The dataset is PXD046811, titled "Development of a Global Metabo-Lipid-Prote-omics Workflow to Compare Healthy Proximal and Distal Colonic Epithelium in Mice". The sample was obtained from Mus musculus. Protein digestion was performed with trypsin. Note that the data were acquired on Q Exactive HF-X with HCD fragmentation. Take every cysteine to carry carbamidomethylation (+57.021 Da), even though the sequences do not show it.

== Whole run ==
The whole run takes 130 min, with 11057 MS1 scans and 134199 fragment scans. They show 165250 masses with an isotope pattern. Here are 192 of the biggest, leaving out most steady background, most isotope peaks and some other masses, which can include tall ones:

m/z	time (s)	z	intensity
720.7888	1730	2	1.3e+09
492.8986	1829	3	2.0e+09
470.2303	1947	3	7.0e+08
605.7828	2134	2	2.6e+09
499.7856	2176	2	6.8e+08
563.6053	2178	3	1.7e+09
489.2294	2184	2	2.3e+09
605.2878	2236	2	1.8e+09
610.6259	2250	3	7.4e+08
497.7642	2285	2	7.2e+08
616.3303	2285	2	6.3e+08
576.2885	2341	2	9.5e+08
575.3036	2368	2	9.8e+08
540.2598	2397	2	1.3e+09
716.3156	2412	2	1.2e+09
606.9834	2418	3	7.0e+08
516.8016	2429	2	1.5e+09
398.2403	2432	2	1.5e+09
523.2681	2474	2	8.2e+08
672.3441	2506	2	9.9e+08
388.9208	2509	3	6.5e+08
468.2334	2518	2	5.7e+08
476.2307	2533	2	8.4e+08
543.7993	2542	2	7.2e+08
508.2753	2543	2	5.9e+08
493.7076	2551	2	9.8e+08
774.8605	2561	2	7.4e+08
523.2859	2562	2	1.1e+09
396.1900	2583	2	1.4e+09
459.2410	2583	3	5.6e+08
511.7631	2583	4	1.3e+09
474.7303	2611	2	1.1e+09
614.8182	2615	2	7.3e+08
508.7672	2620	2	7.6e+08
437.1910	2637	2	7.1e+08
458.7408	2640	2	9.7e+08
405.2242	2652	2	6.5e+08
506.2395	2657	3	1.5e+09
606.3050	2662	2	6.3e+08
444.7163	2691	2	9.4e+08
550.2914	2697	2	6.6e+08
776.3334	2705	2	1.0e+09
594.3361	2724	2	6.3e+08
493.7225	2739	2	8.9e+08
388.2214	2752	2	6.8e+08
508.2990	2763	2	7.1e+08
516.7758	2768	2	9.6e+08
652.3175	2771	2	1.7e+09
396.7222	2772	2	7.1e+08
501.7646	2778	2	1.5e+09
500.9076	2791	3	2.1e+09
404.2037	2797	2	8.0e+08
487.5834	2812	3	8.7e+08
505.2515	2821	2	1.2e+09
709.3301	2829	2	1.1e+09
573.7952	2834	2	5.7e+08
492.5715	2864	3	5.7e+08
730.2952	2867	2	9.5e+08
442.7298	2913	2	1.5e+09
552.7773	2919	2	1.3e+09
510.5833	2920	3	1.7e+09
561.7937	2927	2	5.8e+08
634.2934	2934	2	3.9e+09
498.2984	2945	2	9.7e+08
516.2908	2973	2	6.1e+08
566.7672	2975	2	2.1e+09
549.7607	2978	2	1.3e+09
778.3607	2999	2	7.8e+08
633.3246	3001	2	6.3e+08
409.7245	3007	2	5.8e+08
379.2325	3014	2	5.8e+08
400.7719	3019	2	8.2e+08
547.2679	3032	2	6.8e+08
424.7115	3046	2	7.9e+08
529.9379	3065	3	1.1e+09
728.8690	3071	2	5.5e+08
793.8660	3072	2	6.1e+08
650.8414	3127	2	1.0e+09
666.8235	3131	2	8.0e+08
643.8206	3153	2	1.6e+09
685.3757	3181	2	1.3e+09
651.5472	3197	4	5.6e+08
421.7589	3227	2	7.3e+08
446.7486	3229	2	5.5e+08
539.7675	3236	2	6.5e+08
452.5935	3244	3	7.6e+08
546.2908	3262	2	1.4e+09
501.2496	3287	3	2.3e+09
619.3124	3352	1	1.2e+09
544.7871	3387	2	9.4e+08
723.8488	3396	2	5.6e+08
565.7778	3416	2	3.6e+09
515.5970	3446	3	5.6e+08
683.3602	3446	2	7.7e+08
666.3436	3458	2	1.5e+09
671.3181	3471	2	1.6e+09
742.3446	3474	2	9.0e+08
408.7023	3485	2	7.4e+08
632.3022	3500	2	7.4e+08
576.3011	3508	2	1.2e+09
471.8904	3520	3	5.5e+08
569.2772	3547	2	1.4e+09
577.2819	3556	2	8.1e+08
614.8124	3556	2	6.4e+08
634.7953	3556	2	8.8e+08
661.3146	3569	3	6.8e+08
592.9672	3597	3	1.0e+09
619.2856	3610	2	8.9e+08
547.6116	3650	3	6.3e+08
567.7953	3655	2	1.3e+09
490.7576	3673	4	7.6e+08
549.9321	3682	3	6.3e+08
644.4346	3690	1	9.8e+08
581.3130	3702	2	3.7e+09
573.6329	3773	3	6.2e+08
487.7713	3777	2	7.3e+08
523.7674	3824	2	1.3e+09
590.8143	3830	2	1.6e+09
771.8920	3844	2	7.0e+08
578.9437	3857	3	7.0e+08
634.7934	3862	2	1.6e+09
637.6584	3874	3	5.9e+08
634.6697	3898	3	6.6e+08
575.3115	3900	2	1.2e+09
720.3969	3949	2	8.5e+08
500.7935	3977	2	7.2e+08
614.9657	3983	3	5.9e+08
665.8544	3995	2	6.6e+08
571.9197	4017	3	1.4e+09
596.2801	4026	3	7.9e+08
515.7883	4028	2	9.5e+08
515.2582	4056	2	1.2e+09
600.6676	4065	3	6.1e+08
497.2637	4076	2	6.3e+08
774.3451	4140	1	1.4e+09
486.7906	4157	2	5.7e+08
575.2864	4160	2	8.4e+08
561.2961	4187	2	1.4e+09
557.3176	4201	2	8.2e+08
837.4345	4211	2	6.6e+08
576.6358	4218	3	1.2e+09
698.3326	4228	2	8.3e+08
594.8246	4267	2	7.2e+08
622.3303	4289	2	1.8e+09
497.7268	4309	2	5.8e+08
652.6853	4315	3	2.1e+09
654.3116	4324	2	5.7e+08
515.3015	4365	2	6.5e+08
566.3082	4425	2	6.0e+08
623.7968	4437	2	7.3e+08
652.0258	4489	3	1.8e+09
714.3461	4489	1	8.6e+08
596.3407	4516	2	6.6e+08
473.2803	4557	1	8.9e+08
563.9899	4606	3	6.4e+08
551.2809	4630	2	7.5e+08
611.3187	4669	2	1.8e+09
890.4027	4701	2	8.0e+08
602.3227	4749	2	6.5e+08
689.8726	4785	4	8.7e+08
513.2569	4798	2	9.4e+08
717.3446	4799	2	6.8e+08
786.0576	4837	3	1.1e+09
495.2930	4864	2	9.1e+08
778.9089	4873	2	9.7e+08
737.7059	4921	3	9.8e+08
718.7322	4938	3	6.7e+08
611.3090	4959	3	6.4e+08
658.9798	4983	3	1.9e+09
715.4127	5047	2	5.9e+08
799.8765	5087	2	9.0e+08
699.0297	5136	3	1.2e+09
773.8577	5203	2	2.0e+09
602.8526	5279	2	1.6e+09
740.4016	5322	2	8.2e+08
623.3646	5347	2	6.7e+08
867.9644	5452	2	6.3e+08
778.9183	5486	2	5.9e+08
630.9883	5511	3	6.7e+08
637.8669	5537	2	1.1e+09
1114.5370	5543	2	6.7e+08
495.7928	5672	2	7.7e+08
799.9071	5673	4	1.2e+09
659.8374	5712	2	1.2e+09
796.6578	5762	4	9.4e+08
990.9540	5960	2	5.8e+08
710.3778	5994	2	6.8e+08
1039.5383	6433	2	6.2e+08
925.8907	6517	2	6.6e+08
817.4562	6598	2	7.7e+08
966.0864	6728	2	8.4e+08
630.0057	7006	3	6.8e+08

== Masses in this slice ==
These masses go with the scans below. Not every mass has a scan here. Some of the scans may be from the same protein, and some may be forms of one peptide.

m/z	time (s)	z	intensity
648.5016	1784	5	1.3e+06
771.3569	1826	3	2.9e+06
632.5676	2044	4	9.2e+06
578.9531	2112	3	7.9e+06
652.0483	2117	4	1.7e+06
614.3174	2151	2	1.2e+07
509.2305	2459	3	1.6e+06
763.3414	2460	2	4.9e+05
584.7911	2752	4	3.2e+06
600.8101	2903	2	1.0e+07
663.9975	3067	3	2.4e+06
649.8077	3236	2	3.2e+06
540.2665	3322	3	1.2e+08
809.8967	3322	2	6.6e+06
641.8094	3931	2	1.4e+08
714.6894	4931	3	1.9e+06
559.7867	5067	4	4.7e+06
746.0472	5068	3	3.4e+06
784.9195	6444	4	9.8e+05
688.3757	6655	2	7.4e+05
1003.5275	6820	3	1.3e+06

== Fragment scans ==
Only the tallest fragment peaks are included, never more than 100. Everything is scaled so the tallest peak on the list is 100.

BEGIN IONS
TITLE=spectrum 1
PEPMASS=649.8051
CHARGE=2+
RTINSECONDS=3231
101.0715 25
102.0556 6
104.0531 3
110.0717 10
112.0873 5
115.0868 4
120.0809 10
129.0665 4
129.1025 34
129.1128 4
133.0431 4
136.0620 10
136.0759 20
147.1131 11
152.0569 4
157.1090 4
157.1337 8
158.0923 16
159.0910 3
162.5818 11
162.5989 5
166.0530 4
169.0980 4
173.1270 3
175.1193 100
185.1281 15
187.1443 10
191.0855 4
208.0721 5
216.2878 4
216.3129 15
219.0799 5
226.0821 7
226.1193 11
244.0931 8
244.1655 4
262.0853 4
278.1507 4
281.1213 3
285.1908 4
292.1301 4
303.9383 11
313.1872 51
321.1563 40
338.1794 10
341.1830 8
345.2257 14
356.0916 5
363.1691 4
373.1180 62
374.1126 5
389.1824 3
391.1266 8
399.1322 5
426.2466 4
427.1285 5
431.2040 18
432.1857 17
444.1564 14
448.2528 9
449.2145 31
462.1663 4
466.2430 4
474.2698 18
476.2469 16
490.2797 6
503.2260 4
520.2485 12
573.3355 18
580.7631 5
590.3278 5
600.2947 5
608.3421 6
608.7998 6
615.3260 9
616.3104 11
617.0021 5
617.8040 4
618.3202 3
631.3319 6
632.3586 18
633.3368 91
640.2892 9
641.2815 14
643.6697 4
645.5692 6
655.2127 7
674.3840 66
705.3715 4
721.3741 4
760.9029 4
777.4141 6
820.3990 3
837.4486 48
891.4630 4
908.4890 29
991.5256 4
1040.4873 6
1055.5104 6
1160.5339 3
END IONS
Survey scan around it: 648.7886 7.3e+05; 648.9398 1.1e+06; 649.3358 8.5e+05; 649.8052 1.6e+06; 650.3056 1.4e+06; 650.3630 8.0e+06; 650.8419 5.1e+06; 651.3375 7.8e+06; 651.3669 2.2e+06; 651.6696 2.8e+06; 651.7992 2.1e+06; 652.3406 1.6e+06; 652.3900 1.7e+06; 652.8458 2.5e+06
Peptide matches:
1) ENM[Oxidation]AYTVEGIR (confidence 0.99)
Source protein: Cytochrome b-c1 complex subunit 2, mitochondrial (Uqcrc2, Q9DB77)
Peak annotations:
| m/z | ion |
|---|---|
| 175.12 | y1 |
| 345.23 | y3 |
| 474.27 | y4 |
| 573.34 | y5 |
| 674.38 | y6 |
| 837.45 | y7 |
| 908.49 | y8 |
| 1055.51 | y9 |
| 244.09 | b2 |
| 391.13 | b3 |
| 462.17 | b4 |
| 157.11 | y1-H2O |
| 158.09 | y1-NH3 |
| 891.46 | y8-NH3 |
| 991.53 | y9-CH4SO |
| 226.08 | b2-H2O |
| 373.12 | b3-H2O |
| 444.16 | b4-H2O |
| 102.06 | a1 |
| 617.80 | p-CH4SO(2+) |
| 104.05 | M immonium |
| 112.09 | R-NH3 immonium |
| 129.11 | R immonium |
| 136.08 | Y immonium |

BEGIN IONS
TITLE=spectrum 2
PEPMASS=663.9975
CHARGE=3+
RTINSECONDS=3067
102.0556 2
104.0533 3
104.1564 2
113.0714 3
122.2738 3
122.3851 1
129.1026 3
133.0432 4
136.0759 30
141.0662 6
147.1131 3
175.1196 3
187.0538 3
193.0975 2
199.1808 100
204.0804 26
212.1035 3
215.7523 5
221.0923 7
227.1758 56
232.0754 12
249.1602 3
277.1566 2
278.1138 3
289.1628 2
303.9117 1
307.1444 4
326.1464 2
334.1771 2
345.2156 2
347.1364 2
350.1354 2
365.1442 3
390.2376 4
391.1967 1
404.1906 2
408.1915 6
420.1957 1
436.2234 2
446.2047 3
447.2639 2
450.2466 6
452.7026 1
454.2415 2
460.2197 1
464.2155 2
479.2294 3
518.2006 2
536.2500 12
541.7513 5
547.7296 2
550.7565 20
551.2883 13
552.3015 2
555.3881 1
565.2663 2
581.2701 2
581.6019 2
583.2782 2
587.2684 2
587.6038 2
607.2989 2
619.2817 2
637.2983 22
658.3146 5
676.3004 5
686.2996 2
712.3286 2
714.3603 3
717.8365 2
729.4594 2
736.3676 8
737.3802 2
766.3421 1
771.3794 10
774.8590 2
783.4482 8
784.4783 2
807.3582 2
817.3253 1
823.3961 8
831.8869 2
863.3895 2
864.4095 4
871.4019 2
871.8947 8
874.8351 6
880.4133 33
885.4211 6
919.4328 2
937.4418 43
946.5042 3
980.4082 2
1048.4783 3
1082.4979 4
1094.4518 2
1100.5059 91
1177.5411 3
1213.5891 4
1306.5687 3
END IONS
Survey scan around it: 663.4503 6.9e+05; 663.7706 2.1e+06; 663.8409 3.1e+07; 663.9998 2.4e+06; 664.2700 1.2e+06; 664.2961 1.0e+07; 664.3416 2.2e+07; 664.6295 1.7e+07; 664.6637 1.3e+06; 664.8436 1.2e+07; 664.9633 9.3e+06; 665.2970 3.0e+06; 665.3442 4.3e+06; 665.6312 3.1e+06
Peptide matches:
1) AGSRYEDSNNLGTSHLLR (confidence 0.60)
Source protein: Cytochrome b-c1 complex subunit 2, mitochondrial (Uqcrc2, Q9DB77), if the peptide is right
Peak annotations:
| m/z | ion |
|---|---|
| 175.12 | y1 |
| 783.45 | y7 |
| 980.41 | b9 |
| 1094.45 | b10 |
| 547.73 | b10(2+) |
| 102.06 | E immonium |
| 136.08 | Y immonium |
Probable second peptide in the scan: IIYGGSVTGATCK (2+), giving y1 147.11, b2 227.18, y2 307.14, b3 390.24, y3 408.19, b4 447.26, y4 479.23, y5 536.25, y6 637.30, y7 736.37, y8 823.40, y10 937.44, y11 1100.51, y12 1213.59

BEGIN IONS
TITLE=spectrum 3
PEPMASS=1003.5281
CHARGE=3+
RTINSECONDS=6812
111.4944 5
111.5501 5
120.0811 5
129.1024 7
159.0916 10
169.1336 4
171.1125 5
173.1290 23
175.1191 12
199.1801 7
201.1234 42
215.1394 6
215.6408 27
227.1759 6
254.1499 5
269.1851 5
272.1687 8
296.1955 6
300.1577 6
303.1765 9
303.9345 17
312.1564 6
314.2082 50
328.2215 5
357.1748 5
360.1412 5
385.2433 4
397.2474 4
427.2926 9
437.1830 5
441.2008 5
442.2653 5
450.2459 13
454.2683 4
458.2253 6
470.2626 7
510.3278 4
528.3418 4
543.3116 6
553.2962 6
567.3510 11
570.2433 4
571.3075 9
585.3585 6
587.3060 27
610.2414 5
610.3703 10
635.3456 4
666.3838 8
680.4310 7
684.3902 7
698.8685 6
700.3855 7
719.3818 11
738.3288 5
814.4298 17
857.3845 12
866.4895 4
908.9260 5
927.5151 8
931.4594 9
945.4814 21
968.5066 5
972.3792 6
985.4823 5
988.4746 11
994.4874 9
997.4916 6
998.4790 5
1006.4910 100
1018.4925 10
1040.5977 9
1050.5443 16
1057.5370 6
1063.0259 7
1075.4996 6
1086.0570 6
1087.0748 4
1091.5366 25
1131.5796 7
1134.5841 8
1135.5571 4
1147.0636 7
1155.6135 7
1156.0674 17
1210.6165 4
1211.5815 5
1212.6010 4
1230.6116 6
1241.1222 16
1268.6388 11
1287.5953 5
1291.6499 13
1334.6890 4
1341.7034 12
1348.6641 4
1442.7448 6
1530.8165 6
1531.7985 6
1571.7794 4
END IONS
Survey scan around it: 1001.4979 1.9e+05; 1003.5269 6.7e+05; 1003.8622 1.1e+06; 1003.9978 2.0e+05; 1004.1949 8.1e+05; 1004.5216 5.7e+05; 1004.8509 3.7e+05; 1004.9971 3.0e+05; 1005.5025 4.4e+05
Peptide matches:
1) TVLLTGLEGIPVDEETGEDLLNIHFQR (confidence 0.99)
Source protein: N-myc-interactor (Nmi, O35309)
Peak annotations:
| m/z | ion |
|---|---|
| 175.12 | y1 |
| 303.18 | y2 |
| 450.25 | y3 |
| 587.31 | y4 |
| 700.39 | y5 |
| 814.43 | y6 |
| 927.52 | y7 |
| 1040.60 | y8 |
| 1155.61 | y9 |
| 1341.70 | y11 |
| 1442.74 | y12 |
| 1571.78 | y13 |
| 1006.49 | y17(2+) |
| 1063.03 | y18(2+) |
| 1091.54 | y19(2+) |
| 1156.07 | y20(2+) |
| 1212.60 | y21(2+) |
| 1241.12 | y22(2+) |
| 1291.65 | y23(2+) |
| 201.12 | b2 |
| 314.21 | b3 |
| 427.29 | b4 |
| 528.34 | b5 |
| 585.36 | b6 |
| 997.49 | y17-H2O(2+) |
| 1147.06 | y20-H2O(2+) |
| 296.20 | b3-H2O |
| 510.33 | b5-H2O |
| 567.35 | b6-H2O |
| 680.43 | b7-H2O |
| 866.49 | b9-H2O |
| 173.13 | a2 |
| 171.11 | int. GL |
| 199.18 | int. LL-CO |
| 215.14 | int. LT |
| 227.18 | int. LL |
| 300.16 | int. GLE |
| 312.16 | int. PVD |
| 328.22 | int. LLT |
| 357.17 | int. GLEG |
| 360.14 | int. EET |
| 385.24 | int. LLTG |
| 441.20 | int. PVDE |
| 570.24 | int. PVDEE |
| 120.08 | F immonium |

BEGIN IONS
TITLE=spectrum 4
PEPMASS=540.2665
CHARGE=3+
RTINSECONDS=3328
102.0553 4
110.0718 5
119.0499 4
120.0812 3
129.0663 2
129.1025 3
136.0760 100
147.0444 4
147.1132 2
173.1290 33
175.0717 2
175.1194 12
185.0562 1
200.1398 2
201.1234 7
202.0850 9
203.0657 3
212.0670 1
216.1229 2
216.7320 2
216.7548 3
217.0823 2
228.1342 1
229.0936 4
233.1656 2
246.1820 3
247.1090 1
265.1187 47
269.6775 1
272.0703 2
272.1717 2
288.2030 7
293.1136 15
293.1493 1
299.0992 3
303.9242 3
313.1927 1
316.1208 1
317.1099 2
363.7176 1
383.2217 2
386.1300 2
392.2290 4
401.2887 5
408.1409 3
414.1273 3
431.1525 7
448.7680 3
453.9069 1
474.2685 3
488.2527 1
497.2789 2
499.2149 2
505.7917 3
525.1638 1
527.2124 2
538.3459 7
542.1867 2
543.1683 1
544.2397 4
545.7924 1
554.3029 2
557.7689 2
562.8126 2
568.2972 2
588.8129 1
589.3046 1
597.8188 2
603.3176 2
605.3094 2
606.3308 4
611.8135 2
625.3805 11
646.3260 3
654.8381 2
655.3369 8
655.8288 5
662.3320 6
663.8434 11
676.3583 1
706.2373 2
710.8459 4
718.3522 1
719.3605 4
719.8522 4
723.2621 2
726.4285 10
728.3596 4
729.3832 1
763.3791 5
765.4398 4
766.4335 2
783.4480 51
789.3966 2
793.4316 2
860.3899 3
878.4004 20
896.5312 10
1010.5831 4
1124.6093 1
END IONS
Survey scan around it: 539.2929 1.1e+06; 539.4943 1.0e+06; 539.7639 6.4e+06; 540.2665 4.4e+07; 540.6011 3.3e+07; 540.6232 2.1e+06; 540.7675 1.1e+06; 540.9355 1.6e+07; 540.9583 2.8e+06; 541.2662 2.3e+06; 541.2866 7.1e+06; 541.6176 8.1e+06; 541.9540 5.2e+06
Peptide matches:
1) YEDSNNLGTSHLLR (confidence 0.99)
Source protein: Cytochrome b-c1 complex subunit 2, mitochondrial (Uqcrc2, Q9DB77)
Peak annotations:
| m/z | ion |
|---|---|
| 175.12 | y1 |
| 288.20 | y2 |
| 401.29 | y3 |
| 538.35 | y4 |
| 269.68 | y4(2+) |
| 625.38 | y5 |
| 313.19 | y5(2+) |
| 726.43 | y6 |
| 363.72 | y6(2+) |
| 783.45 | y7 |
| 392.23 | y7(2+) |
| 896.53 | y8 |
| 448.77 | y8(2+) |
| 1010.58 | y9 |
| 505.79 | y9(2+) |
| 1124.61 | y10 |
| 562.81 | y10(2+) |
| 606.33 | y11(2+) |
| 663.84 | y12(2+) |
| 728.36 | y13(2+) |
| 293.11 | b2 |
| 408.14 | b3 |
| 723.26 | b6 |
| 765.44 | y7-H2O |
| 383.22 | y7-H2O(2+) |
| 497.28 | y9-NH3(2+) |
| 554.30 | y10-NH3(2+) |
| 597.82 | y11-NH3(2+) |
| 654.84 | y12-H2O(2+) |
| 655.34 | y12-NH3(2+) |
| 719.36 | y13-H2O(2+) |
| 719.85 | y13-NH3(2+) |
| 706.24 | b6-NH3 |
| 265.12 | a2 |
| 175.07 | int. DS-CO |
| 185.06 | int. DS-H2O |
| 200.14 | int. NL-CO |
| 203.07 | int. DS |
| 228.13 | int. NL |
| 229.09 | int. NN |
| 299.10 | int. DSN-H2O |
| 317.11 | int. DSN |
| 431.15 | int. DSNN |
| 102.06 | E immonium |
| 110.07 | H immonium |
| 136.08 | Y immonium |

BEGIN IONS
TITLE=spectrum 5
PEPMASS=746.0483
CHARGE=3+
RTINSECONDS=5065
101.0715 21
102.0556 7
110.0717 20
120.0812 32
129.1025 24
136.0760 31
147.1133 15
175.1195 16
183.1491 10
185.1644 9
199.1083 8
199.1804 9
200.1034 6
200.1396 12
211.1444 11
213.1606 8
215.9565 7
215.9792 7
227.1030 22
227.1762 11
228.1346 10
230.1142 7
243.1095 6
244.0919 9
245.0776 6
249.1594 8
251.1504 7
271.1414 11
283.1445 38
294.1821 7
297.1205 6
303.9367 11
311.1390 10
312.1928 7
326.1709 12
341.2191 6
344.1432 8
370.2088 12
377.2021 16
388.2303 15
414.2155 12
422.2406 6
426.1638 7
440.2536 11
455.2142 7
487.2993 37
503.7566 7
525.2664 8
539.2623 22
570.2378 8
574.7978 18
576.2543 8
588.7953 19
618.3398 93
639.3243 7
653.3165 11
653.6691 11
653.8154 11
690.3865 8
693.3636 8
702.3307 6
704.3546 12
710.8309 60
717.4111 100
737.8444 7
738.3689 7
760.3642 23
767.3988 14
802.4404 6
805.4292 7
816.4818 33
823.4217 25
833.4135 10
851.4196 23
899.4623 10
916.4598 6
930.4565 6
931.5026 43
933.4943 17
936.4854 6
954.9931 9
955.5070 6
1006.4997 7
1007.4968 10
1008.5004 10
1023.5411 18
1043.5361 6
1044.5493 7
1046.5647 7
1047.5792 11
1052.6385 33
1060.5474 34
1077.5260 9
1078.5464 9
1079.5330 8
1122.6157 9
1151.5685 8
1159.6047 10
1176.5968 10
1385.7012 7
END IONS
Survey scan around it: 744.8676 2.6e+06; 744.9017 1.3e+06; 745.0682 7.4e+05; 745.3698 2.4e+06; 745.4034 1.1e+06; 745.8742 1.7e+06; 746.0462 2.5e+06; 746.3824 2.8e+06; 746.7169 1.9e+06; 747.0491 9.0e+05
Peptide matches:
1) FYQHKFPEVEDVVMVNVR (confidence 0.99)
Source protein: Eukaryotic translation initiation factor 2 subunit 1 (Eif2s1, Q6ZWX6)
Peak annotations:
| m/z | ion |
|---|---|
| 175.12 | y1 |
| 388.23 | y3 |
| 487.30 | y4 |
| 618.34 | y5 |
| 717.41 | y6 |
| 816.48 | y7 |
| 931.50 | y8 |
| 1060.55 | y9 |
| 1159.60 | y10 |
| 1385.70 | y12 |
| 693.36 | y12(2+) |
| 899.46 | y15(2+) |
| 311.14 | b2 |
| 576.25 | b4 |
| 704.35 | b5 |
| 851.42 | b6 |
| 1077.53 | b8 |
| 539.26 | b8(2+) |
| 588.80 | b9(2+) |
| 653.32 | b10(2+) |
| 710.83 | b11(2+) |
| 760.36 | b12(2+) |
| 954.99 | y16-NH3(2+) |
| 833.41 | b6-H2O |
| 930.46 | b7-H2O |
| 283.14 | a2 |
| 823.42 | a6 |
| 199.11 | int. PE-CO |
| 227.10 | int. PE |
| 245.08 | int. ED |
| 326.17 | int. PEV |
| 344.14 | int. VED |
| 455.21 | int. PEVE |
| 570.24 | int. PEVED |
| 101.07 | Q immonium |
| 102.06 | E immonium |
| 110.07 | H immonium |
| 120.08 | F immonium |
| 136.08 | Y immonium |
| 653.82 | b10(2+) iso1 |

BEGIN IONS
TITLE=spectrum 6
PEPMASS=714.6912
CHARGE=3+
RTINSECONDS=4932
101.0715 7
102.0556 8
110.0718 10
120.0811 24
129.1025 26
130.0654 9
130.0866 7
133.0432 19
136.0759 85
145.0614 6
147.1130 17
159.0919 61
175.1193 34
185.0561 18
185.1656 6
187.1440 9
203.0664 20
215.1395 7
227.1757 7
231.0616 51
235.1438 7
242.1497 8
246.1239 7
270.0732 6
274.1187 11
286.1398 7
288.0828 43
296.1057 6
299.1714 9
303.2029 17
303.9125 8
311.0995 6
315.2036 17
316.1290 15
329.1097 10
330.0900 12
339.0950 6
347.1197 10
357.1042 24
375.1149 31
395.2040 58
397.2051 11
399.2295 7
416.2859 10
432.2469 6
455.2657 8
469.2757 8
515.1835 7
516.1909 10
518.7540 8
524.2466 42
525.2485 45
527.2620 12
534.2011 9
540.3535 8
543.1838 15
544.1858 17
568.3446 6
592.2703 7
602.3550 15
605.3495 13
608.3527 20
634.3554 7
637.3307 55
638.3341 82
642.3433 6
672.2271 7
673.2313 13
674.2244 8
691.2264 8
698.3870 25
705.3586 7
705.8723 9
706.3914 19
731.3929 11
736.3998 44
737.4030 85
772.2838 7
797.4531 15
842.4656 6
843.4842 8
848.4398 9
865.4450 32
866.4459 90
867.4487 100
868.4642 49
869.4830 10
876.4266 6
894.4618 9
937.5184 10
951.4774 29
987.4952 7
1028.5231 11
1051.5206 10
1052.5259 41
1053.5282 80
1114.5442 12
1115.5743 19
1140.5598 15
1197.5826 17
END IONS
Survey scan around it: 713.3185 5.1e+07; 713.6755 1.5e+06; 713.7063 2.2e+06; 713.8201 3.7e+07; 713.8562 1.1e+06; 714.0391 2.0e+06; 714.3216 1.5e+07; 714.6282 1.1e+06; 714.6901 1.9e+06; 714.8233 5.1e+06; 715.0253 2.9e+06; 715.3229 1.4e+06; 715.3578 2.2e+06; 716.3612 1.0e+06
Peptide matches:
1) IRADIEVACYGYEGIDAVK (confidence 0.90)
Source protein: Eukaryotic translation initiation factor 2 subunit 1 (Eif2s1, Q6ZWX6)
Peak annotations:
| m/z | ion |
|---|---|
| 147.11 | y1 |
| 432.25 | y4 |
| 602.36 | y6 |
| 731.39 | y7 |
| 894.46 | y8 |
| 951.48 | y9 |
| 1114.54 | y10 |
| 698.39 | b6 |
| 797.45 | b7 |
| 399.23 | b7(2+) |
| 1028.52 | b9 |
| 129.10 | y1-H2O |
| 130.09 | y1-NH3 |
| 102.06 | E immonium |
| 133.04 | C(cam) immonium |
| 136.08 | Y immonium |
Probable second peptide in the scan: DDGSWEVIEGYR (2+), giving y1 175.12, b2 231.06, b3 288.08, b4 375.11, y3 395.20, y4 524.25, y5 637.33, y6 736.40, y7 865.45, y8 1051.52

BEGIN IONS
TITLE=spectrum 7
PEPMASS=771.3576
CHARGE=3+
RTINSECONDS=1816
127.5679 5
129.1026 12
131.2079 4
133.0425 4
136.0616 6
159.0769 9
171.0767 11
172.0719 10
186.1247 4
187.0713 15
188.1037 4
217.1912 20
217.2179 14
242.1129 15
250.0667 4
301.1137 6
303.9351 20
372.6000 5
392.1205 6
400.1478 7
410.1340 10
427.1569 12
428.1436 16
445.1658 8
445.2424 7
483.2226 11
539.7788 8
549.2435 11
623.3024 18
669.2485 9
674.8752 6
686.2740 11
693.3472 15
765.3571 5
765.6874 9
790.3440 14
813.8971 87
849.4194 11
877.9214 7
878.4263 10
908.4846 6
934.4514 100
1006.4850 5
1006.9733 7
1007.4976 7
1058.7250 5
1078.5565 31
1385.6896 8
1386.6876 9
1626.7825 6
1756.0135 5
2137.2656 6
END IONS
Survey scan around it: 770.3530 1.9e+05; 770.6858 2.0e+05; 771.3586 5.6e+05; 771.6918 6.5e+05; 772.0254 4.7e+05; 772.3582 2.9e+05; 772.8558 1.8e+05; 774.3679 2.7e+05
Peptide matches:
1) GENGSP[Oxidation]GAP[Oxidation]GAP[Oxidation]GHP[Oxidation]GPP[Oxidation]GPVGPSGK (confidence 0.35)
Source protein: Collagen alpha-1(III) chain (Col3a1, P08121), if the peptide is right
Peak annotations:
| m/z | ion |
|---|---|
| 445.24 | y5 |
| 908.48 | y10 |
| 1078.56 | y12 |
| 539.78 | y12(2+) |
| 1385.69 | y15 |
| 693.35 | y15(2+) |
| 1626.78 | y18 |
| 813.90 | y18(2+) |
| 849.42 | y19(2+) |
| 877.92 | y20(2+) |
| 934.45 | y21(2+) |
| 1006.49 | y23(2+) |
| 187.07 | b2 |
| 301.11 | b3 |
| 445.17 | b5 |
| 686.27 | b8 |
| 129.10 | y1-H2O |
| 186.12 | y2-H2O |
| 427.16 | b5-H2O |
| 428.14 | b5-NH3 |
| 669.25 | b8-NH3 |
| 159.08 | a2 |
| 765.36 | p-H2O(3+) |
| 765.69 | p-NH3(3+) |
| 171.08 | int. P[Oxidation]G |
| 172.07 | int. NG |
| 242.11 | int. P[Oxidation]GA |
| 483.22 | int. P[Oxidation]GAP[Oxidation]GA |
| 549.24 | int. P[Oxidation]GAP[Oxidation]GH |
| 878.43 | y20(2+) iso1 |
| 1386.69 | y15 iso1 |

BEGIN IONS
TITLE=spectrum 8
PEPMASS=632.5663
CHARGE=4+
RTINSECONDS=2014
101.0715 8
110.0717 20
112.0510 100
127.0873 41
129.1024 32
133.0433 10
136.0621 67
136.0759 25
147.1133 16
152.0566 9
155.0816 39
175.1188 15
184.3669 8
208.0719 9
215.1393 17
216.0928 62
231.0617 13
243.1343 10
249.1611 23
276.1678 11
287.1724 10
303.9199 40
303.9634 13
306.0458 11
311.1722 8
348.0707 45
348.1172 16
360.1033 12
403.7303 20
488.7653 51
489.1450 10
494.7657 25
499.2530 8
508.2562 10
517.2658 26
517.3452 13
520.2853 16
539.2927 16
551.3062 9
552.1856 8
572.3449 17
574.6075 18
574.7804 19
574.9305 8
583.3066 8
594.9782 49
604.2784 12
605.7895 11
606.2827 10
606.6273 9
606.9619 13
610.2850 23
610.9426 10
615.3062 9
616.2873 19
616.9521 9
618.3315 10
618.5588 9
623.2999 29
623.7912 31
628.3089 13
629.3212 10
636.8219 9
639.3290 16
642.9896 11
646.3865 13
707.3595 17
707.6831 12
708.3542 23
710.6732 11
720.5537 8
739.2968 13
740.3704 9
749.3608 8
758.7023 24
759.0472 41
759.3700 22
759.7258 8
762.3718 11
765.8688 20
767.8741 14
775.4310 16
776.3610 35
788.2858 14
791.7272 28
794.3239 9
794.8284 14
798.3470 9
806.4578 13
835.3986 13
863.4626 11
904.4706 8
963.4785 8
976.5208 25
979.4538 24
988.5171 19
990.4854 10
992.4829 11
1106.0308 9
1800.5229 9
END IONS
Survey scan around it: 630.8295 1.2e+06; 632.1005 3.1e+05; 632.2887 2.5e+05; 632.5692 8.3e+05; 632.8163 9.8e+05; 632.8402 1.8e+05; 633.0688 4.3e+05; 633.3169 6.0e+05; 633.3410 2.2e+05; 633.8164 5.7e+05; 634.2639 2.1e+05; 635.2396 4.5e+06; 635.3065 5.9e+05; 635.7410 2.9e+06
Peptide matches:
1) GPVGPHGPP[Oxidation]GKDGTSGHP[Oxidation]GPIGP[Oxidation]PGPR (confidence 0.35)
2) GPVGPHGP[Oxidation]PGKDGTSGHP[Oxidation]GPIGPP[Oxidation]GPR (confidence 0.35)
The site of the modification is ambiguous.
Source protein: Collagen alpha-1(III) chain (Col3a1, P08121), if the peptide is right
Peak annotations under the best match:
| m/z | ion |
|---|---|
| 175.12 | y1 |
| 539.29 | y5 |
| 806.46 | y8 |
| 403.73 | y8(2+) |
| 976.52 | y10 |
| 488.77 | y10(2+) |
| 629.32 | y13(2+) |
| 708.35 | y15(2+) |
| 765.87 | y16(2+) |
| 963.48 | y20(2+) |
| 758.70 | y24(3+) |
| 791.73 | y25(3+) |
| 155.08 | b2 |
| 311.17 | b4 |
| 776.36 | b17(2+) |
| 574.61 | b19(3+) |
| 606.96 | b20(3+) |
| 127.09 | a2 |
| 628.31 | p-NH3(4+) |
| 110.07 | H immonium |

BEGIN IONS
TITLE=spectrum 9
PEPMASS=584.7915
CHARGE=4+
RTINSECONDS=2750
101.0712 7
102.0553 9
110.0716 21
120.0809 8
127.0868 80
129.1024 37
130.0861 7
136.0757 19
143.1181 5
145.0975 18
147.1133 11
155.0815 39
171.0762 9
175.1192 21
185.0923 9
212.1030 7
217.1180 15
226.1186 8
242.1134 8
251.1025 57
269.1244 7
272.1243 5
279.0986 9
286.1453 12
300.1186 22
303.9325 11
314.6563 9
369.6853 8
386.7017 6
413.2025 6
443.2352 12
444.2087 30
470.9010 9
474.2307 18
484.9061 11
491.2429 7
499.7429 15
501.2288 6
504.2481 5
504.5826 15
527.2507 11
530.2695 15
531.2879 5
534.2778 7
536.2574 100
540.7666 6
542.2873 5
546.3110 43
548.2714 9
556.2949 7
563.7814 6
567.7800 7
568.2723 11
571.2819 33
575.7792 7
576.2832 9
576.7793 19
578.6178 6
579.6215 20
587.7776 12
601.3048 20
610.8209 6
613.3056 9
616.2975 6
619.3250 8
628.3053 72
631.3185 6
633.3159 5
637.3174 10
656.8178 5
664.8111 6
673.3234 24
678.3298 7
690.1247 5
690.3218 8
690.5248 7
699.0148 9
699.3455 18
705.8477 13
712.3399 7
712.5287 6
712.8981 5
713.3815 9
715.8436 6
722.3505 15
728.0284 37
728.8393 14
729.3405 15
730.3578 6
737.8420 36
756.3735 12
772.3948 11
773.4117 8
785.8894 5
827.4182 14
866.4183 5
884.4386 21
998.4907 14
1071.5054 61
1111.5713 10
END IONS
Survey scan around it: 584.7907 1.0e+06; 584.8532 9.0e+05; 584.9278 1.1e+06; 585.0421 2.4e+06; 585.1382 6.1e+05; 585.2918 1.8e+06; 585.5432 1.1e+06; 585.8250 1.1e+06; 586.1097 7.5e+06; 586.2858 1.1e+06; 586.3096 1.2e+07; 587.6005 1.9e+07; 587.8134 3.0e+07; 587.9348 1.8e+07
Peptide matches: no reliable match

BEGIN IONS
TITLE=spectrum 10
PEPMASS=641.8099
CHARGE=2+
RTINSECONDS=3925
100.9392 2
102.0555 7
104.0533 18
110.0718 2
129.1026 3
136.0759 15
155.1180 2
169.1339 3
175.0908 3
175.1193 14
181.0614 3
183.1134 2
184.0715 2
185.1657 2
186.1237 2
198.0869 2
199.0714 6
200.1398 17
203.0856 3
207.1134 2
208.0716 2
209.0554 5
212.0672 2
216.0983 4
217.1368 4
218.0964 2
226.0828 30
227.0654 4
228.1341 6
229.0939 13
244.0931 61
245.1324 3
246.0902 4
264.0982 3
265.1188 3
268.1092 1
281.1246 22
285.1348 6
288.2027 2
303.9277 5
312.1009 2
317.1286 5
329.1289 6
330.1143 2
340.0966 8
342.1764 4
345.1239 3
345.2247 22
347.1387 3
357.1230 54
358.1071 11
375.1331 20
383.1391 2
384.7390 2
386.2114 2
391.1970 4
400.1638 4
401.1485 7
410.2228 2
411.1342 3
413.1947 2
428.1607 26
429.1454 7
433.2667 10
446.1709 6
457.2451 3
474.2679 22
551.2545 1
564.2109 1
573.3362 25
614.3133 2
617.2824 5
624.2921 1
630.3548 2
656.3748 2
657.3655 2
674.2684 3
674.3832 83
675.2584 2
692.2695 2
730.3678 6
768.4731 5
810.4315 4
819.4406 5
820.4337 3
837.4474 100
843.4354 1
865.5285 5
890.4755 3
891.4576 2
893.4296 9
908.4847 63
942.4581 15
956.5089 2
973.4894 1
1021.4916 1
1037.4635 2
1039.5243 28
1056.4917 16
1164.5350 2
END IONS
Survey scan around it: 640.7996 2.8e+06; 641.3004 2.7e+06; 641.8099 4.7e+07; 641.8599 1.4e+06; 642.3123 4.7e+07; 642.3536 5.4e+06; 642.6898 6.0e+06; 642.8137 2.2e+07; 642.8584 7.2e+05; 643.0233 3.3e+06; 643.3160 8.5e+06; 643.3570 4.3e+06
Against scan 1, the neutral mass is about 15.99 Da lighter. The peaks in common include scan 1's b2, y1, y3, y4, y5, y6, y7 and y8. Shifted by that mass: that scan's b3 to 375.13, b4 to 446.17, y9 to 1039.52.
Peptide matches:
1) ENMAYTVEGIR (confidence 0.99)
Source protein: Cytochrome b-c1 complex subunit 2, mitochondrial (Uqcrc2, Q9DB77)
Peak annotations:
| m/z | ion |
|---|---|
| 175.12 | y1 |
| 288.20 | y2 |
| 345.22 | y3 |
| 474.27 | y4 |
| 573.34 | y5 |
| 674.38 | y6 |
| 837.45 | y7 |
| 908.48 | y8 |
| 1039.52 | y9 |
| 244.09 | b2 |
| 375.13 | b3 |
| 446.17 | b4 |
| 457.25 | y4-NH3 |
| 656.37 | y6-H2O |
| 819.44 | y7-H2O |
| 410.22 | y7-H2O(2+) |
| 890.48 | y8-H2O |
| 891.46 | y8-NH3 |
| 226.08 | b2-H2O |
| 227.07 | b2-NH3 |
| 357.12 | b3-H2O |
| 358.11 | b3-NH3 |
| 428.16 | b4-H2O |
| 429.15 | b4-NH3 |
| 692.27 | b6-H2O |
| 102.06 | a1 |
| 216.10 | a2 |
| 347.14 | a3 |
| 175.09 | int. MA-CO |
| 203.09 | int. MA |
| 218.10 | int. NM-CO |
| 246.09 | int. NM |
| 265.12 | int. YT |
| 317.13 | int. NMA |
| 104.05 | M immonium |
| 136.08 | Y immonium |
Probable second peptide in the scan: KLEEGGPVYSPPAQVVVR (3+), giving b6 614.31, y7 768.47, b8 810.43, y8 865.53

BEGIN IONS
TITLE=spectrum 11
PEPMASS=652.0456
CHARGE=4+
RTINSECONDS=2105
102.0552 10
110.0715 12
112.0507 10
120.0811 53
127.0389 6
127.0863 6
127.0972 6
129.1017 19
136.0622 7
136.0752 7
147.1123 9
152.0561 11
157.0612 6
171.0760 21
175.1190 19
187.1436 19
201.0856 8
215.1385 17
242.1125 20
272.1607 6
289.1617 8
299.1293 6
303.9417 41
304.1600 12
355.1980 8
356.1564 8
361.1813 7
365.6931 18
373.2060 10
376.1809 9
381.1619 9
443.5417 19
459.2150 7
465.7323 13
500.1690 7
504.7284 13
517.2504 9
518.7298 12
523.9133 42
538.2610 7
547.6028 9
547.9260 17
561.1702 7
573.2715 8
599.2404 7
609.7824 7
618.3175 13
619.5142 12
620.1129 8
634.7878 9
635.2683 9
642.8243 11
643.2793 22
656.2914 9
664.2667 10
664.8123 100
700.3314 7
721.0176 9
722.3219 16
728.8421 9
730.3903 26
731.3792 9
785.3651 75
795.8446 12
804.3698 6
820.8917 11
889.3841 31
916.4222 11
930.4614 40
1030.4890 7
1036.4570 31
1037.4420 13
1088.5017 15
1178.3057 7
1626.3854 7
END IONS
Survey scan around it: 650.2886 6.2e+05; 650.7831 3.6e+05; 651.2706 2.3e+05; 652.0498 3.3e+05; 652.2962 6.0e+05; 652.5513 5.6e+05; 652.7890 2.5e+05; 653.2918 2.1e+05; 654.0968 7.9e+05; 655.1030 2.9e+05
Peptide matches:
1) GEHGP[Oxidation]P[Oxidation]GPAGFP[Oxidation]GAP[Oxidation]GQNGEP[Oxidation]GAKGER (confidence 0.35)
Source protein: Collagen alpha-1(III) chain (Col3a1, P08121), if the peptide is right
Peak annotations:
| m/z | ion |
|---|---|
| 175.12 | y1 |
| 304.16 | y2 |
| 361.18 | y3 |
| 730.39 | y7 |
| 365.69 | y7(2+) |
| 1030.49 | y10 |
| 664.81 | y13(2+) |
| 443.54 | y13(3+) |
| 700.33 | y14(2+) |
| 728.84 | y15(2+) |
| 785.37 | y16(2+) |
| 523.91 | y16(3+) |
| 664.27 | b7 |
| 381.16 | b8(2+) |
| 889.38 | b10 |
| 1036.46 | b11 |
| 518.73 | b11(2+) |
| 656.29 | y13-NH3(2+) |
| 171.08 | int. GP[Oxidation] |
| 242.11 | int. P[Oxidation]GA |
| 599.24 | int. P[Oxidation]GQNGE |
| 102.06 | E immonium |
| 110.07 | H immonium |
| 120.08 | F immonium |

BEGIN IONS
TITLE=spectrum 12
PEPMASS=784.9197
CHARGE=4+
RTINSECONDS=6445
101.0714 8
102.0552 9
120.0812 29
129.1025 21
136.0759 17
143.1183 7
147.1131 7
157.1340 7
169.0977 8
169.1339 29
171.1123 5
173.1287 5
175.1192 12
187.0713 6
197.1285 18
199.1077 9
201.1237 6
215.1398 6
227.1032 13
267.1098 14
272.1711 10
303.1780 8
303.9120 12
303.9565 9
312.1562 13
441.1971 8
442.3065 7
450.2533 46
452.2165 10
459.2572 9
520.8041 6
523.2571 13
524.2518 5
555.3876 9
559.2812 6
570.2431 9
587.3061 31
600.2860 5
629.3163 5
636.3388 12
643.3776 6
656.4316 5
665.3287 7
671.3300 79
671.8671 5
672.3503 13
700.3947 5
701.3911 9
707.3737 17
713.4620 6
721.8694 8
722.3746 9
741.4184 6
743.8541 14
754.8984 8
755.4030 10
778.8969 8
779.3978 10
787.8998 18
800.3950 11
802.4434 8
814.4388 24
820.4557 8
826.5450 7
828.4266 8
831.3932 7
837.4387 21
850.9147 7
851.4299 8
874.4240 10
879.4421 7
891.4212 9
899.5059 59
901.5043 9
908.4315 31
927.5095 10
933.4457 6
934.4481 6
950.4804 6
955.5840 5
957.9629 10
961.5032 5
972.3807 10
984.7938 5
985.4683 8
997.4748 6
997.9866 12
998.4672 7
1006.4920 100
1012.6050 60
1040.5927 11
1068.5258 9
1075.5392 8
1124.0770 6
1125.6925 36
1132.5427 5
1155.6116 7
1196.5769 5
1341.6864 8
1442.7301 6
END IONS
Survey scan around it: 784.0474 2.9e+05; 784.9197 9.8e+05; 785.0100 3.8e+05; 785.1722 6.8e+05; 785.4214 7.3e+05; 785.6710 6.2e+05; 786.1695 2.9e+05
Compared with scan 3, this peptide measures about 128.09 Da heavier. Shared peaks include scan 3's y5, y6, y7, y8, y9, y11, y12 and y17(2+). Moved by the same mass: that scan's b3 to 442.31 (b4 here), b4 to 555.39 (b5 here), b5 to 656.43 (b6 here), b6 to 713.46 (b7 here).
Peptide matches:
1) KTVLLTGLEGIPVDEETGEDLLNIHFQR (confidence 0.99)
Source protein: N-myc-interactor (Nmi, O35309)
Peak annotations:
| m/z | ion |
|---|---|
| 175.12 | y1 |
| 303.18 | y2 |
| 450.25 | y3 |
| 587.31 | y4 |
| 700.39 | y5 |
| 814.44 | y6 |
| 927.51 | y7 |
| 1040.59 | y8 |
| 520.80 | y8(2+) |
| 1155.61 | y9 |
| 1341.69 | y11 |
| 1442.73 | y12 |
| 721.87 | y12(2+) |
| 850.91 | y14(2+) |
| 908.43 | y15(2+) |
| 957.96 | y16(2+) |
| 1006.49 | y17(2+) |
| 671.33 | y17(3+) |
| 442.31 | b4 |
| 555.39 | b5 |
| 656.43 | b6 |
| 713.46 | b7 |
| 826.55 | b8 |
| 955.58 | b9 |
| 1012.61 | b10 |
| 1125.69 | b11 |
| 997.47 | y17-H2O(2+) |
| 997.99 | y17-NH3(2+) |
| 143.12 | int. GL-CO |
| 169.13 | int. PV-CO |
| 171.11 | int. GL |
| 173.13 | int. TV-CO |
| 187.07 | int. EG |
| 197.13 | int. PV |
| 201.12 | int. TV |
| 215.14 | int. LT |
| 312.16 | int. PVD |
| 441.20 | int. PVDE |
| 570.24 | int. PVDEE |
| 101.07 | Q immonium |
| 102.06 | E immonium |
| 120.08 | F immonium |
| 722.37 | y12(2+) iso1 |

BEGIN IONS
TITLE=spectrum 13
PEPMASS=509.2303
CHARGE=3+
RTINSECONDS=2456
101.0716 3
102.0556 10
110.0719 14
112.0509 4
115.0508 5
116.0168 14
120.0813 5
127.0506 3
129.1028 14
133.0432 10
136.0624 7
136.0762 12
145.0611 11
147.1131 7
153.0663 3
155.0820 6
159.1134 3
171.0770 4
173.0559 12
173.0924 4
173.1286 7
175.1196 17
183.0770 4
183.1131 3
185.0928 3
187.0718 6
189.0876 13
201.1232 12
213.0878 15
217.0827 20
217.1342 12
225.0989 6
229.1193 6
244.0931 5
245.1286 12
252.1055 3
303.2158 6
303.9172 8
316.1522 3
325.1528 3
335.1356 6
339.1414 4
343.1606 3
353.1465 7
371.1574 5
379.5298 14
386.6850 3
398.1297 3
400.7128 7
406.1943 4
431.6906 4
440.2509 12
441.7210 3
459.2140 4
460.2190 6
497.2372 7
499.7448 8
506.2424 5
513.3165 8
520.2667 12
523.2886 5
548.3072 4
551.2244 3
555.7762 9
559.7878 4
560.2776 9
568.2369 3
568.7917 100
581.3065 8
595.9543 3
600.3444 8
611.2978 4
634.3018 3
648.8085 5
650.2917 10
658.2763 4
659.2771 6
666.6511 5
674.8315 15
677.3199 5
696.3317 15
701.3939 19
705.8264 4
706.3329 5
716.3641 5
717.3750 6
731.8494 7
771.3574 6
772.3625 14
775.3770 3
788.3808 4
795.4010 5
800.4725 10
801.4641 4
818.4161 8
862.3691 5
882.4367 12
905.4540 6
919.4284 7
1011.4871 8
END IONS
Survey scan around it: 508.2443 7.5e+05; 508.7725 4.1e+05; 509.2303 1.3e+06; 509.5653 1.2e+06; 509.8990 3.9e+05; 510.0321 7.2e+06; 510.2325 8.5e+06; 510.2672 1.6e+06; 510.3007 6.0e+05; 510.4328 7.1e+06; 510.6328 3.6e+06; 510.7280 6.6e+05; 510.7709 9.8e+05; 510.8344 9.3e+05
Peptide matches:
1) N[Deamidated]GGGEVESVDYDRK (confidence 0.98)
Source protein: N-myc-interactor (Nmi, O35309)
Peak annotations:
| m/z | ion |
|---|---|
| 147.11 | y1 |
| 303.22 | y2 |
| 581.31 | y4 |
| 696.33 | y5 |
| 795.40 | y6 |
| 882.44 | y7 |
| 441.72 | y7(2+) |
| 506.24 | y8(2+) |
| 555.78 | y9(2+) |
| 648.81 | y11(2+) |
| 677.32 | y12(2+) |
| 705.83 | y13(2+) |
| 173.06 | b2 |
| 129.10 | y1-H2O |
| 497.24 | y8-H2O(2+) |
| 611.30 | y10-H2O(2+) |
| 398.13 | b5-H2O |
| 145.06 | a2 |
| 102.06 | E immonium |
| 136.08 | Y immonium |
| 706.33 | y13(2+) iso1 |

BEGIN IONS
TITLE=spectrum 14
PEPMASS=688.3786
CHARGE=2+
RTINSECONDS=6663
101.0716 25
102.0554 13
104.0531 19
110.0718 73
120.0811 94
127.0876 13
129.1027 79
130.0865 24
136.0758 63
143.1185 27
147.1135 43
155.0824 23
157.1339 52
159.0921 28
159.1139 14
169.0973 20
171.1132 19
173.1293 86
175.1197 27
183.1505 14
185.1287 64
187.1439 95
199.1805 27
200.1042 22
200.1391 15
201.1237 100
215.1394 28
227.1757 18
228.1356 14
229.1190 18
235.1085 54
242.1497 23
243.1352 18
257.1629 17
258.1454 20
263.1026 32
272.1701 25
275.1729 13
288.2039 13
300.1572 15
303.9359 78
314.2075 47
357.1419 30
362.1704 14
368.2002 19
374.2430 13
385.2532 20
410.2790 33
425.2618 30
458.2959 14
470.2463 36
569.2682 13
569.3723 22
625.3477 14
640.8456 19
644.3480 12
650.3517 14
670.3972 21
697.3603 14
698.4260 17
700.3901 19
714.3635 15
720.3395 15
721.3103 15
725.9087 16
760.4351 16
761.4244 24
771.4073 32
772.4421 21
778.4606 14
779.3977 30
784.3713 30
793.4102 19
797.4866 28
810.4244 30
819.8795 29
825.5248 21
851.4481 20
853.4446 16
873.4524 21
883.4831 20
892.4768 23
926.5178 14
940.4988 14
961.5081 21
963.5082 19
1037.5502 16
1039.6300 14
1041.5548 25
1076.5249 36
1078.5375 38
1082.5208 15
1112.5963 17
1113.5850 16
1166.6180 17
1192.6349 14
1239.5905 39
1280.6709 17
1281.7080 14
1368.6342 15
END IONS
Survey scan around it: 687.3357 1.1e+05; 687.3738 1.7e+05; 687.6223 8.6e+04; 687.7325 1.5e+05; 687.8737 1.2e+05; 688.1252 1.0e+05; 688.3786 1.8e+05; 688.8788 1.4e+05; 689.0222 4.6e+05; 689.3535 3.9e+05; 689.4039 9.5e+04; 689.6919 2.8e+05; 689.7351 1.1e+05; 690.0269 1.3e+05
Peptide matches:
1) AIIDAIEEFVQK (confidence 0.99)
Source protein: Protein mono-ADP-ribosyltransferase PARP14 (Parp14, Q2EMV9)
Peak annotations:
| m/z | ion |
|---|---|
| 147.11 | y1 |
| 275.17 | y2 |
| 374.24 | y3 |
| 650.35 | y5 |
| 779.40 | y6 |
| 892.48 | y7 |
| 963.51 | y8 |
| 1078.54 | y9 |
| 185.13 | b2 |
| 129.10 | y1-H2O |
| 130.09 | y1-NH3 |
| 257.16 | y2-H2O |
| 258.15 | y2-NH3 |
| 644.35 | y11-NH3(2+) |
| 157.13 | a2 |
| 101.07 | Q immonium |
| 102.06 | E immonium |
| 120.08 | F immonium |
Probable second peptide in the scan: SLLLAGAAEYDNFFQHLR (3+), giving y1 175.12, b2 201.12, y2 288.20, b3 314.21, y3 425.26, y5 700.39, y7 961.51, y8 1076.52, y9 1239.59, y10 1368.63

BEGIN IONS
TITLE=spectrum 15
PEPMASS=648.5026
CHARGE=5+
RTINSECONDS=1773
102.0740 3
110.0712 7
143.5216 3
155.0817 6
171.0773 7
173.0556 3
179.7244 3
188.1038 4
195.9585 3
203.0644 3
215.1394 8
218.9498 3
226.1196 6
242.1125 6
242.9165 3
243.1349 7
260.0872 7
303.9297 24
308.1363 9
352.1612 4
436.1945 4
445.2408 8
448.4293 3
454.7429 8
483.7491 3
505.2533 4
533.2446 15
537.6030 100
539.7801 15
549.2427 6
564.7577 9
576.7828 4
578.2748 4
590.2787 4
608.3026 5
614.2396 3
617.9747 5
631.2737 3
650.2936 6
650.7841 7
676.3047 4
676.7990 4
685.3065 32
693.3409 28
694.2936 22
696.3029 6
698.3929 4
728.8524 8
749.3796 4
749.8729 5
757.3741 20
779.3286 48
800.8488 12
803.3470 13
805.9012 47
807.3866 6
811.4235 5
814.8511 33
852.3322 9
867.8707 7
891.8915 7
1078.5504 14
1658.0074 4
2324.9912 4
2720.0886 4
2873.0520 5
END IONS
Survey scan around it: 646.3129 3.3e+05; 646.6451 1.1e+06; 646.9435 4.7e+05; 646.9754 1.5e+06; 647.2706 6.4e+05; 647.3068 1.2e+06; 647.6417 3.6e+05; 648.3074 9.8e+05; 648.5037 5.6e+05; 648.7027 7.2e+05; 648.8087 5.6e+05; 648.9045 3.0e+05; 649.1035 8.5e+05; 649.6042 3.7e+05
Peptide matches:
1) DGSP[Oxidation]GGKGDRGENGSP[Oxidation]GAPGAP[Oxidation]GHP[Oxidation]GPP[Oxidation]GPVGPSGK (confidence 0.30)
Source protein: Collagen alpha-1(III) chain (Col3a1, P08121), if the peptide is right
Peak annotations:
| m/z | ion |
|---|---|
| 445.24 | y5 |
| 698.39 | y8 |
| 811.42 | y9 |
| 454.74 | y10(2+) |
| 1078.55 | y12 |
| 539.78 | y12(2+) |
| 608.30 | y13(2+) |
| 693.34 | y15(2+) |
| 728.85 | y16(2+) |
| 757.37 | y17(2+) |
| 505.25 | y17(3+) |
| 805.90 | y18(2+) |
| 537.60 | y18(3+) |
| 617.97 | y21(3+) |
| 173.06 | b2 |
| 260.09 | b3 |
| 308.14 | b7(2+) |
| 650.78 | b14(2+) |
| 694.29 | b15(2+) |
| 779.33 | b17(2+) |
| 814.85 | b18(2+) |
| 891.89 | b20(2+) |
| 155.08 | int. PG |
| 171.08 | int. P[Oxidation]G |
| 226.12 | int. GAP |
| 242.11 | int. P[Oxidation]GA |
| 533.24 | int. PGAP[Oxidation]GH |
| 110.07 | H immonium |

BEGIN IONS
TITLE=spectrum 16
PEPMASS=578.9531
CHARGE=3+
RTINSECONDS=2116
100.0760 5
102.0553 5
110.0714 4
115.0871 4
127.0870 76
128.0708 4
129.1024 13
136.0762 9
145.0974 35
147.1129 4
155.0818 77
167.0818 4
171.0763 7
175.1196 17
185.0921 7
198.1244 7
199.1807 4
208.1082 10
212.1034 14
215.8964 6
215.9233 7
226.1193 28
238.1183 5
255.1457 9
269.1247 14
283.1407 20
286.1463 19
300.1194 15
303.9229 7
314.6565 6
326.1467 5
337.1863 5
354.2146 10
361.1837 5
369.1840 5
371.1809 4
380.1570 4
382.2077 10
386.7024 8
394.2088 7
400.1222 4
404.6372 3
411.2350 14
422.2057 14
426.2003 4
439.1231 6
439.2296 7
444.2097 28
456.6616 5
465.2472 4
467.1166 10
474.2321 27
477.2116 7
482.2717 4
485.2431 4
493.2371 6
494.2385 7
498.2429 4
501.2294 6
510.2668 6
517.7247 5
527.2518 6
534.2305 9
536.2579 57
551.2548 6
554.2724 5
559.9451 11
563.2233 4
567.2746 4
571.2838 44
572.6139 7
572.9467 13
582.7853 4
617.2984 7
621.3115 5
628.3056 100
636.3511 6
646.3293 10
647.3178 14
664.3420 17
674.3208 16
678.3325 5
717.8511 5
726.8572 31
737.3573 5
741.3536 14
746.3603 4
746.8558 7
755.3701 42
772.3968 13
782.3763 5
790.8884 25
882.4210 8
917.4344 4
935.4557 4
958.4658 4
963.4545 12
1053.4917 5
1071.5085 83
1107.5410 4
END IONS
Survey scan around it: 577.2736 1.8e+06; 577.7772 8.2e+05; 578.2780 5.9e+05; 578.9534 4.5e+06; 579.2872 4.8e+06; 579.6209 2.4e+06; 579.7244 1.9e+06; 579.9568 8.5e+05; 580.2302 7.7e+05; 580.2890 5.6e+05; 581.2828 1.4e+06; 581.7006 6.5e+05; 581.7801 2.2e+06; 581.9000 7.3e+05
Peptide matches: no peptide assigned

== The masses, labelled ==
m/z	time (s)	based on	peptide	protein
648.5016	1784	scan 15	DGSP[Oxidation]GGKGDRGENGSP[Oxidation]GAPGAP[Oxidation]GHP[Oxidation]GPP[Oxidation]GPVGPSGK (only a guess)	Col3a1, if the peptide is right
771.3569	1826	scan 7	GENGSP[Oxidation]GAP[Oxidation]GAP[Oxidation]GHP[Oxidation]GPP[Oxidation]GPVGPSGK (only a guess)	Col3a1, if the peptide is right
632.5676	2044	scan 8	GPVGPHGPP[Oxidation]GKDGTSGHP[Oxidation]GPIGP[Oxidation]PGPR (only a guess)	Col3a1, if the peptide is right
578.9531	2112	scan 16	unassigned	-
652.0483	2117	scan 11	GEHGP[Oxidation]P[Oxidation]GPAGFP[Oxidation]GAP[Oxidation]GQNGEP[Oxidation]GAKGER (only a guess)	Col3a1, if the peptide is right
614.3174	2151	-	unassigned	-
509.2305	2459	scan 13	N[Deamidated]GGGEVESVDYDRK	Nmi
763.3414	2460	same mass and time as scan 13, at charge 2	N[Deamidated]GGGEVESVDYDRK	Nmi
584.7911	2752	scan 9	unassigned	-
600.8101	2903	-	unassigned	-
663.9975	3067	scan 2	AGSRYEDSNNLGTSHLLR (uncertain)	Uqcrc2, if the peptide is right
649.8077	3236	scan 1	ENM[Oxidation]AYTVEGIR	Uqcrc2
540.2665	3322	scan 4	YEDSNNLGTSHLLR	Uqcrc2
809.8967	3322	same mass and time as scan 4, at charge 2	YEDSNNLGTSHLLR	Uqcrc2
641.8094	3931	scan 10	ENMAYTVEGIR	Uqcrc2
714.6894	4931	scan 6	IRADIEVACYGYEGIDAVK	Eif2s1
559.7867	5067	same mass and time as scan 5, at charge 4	FYQHKFPEVEDVVMVNVR	Eif2s1
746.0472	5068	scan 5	FYQHKFPEVEDVVMVNVR	Eif2s1
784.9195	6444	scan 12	KTVLLTGLEGIPVDEETGEDLLNIHFQR	Nmi
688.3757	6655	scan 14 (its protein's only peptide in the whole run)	AIIDAIEEFVQK	Parp14 (rests on one peptide)
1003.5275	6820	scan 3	TVLLTGLEGIPVDEETGEDLLNIHFQR	Nmi

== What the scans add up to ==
- Scans 1, 4 and 10: 2 peptides of Cytochrome b-c1 complex subunit 2, mitochondrial (Uqcrc2, Q9DB77). These scans cover residues 71-84 and 117-127 of its 453 residues. Scan 2 may belong here too.
- Scans 3, 12 and 13: 3 peptides of N-myc-interactor (Nmi, O35309). These scans cover residues 187-200 and 256-283 of its 314 residues.
- Scans 5 and 6: 2 peptides of Eukaryotic translation initiation factor 2 subunit 1 (Eif2s1, Q6ZWX6). These scans cover residues 8-25 and 191-209 of its 315 residues.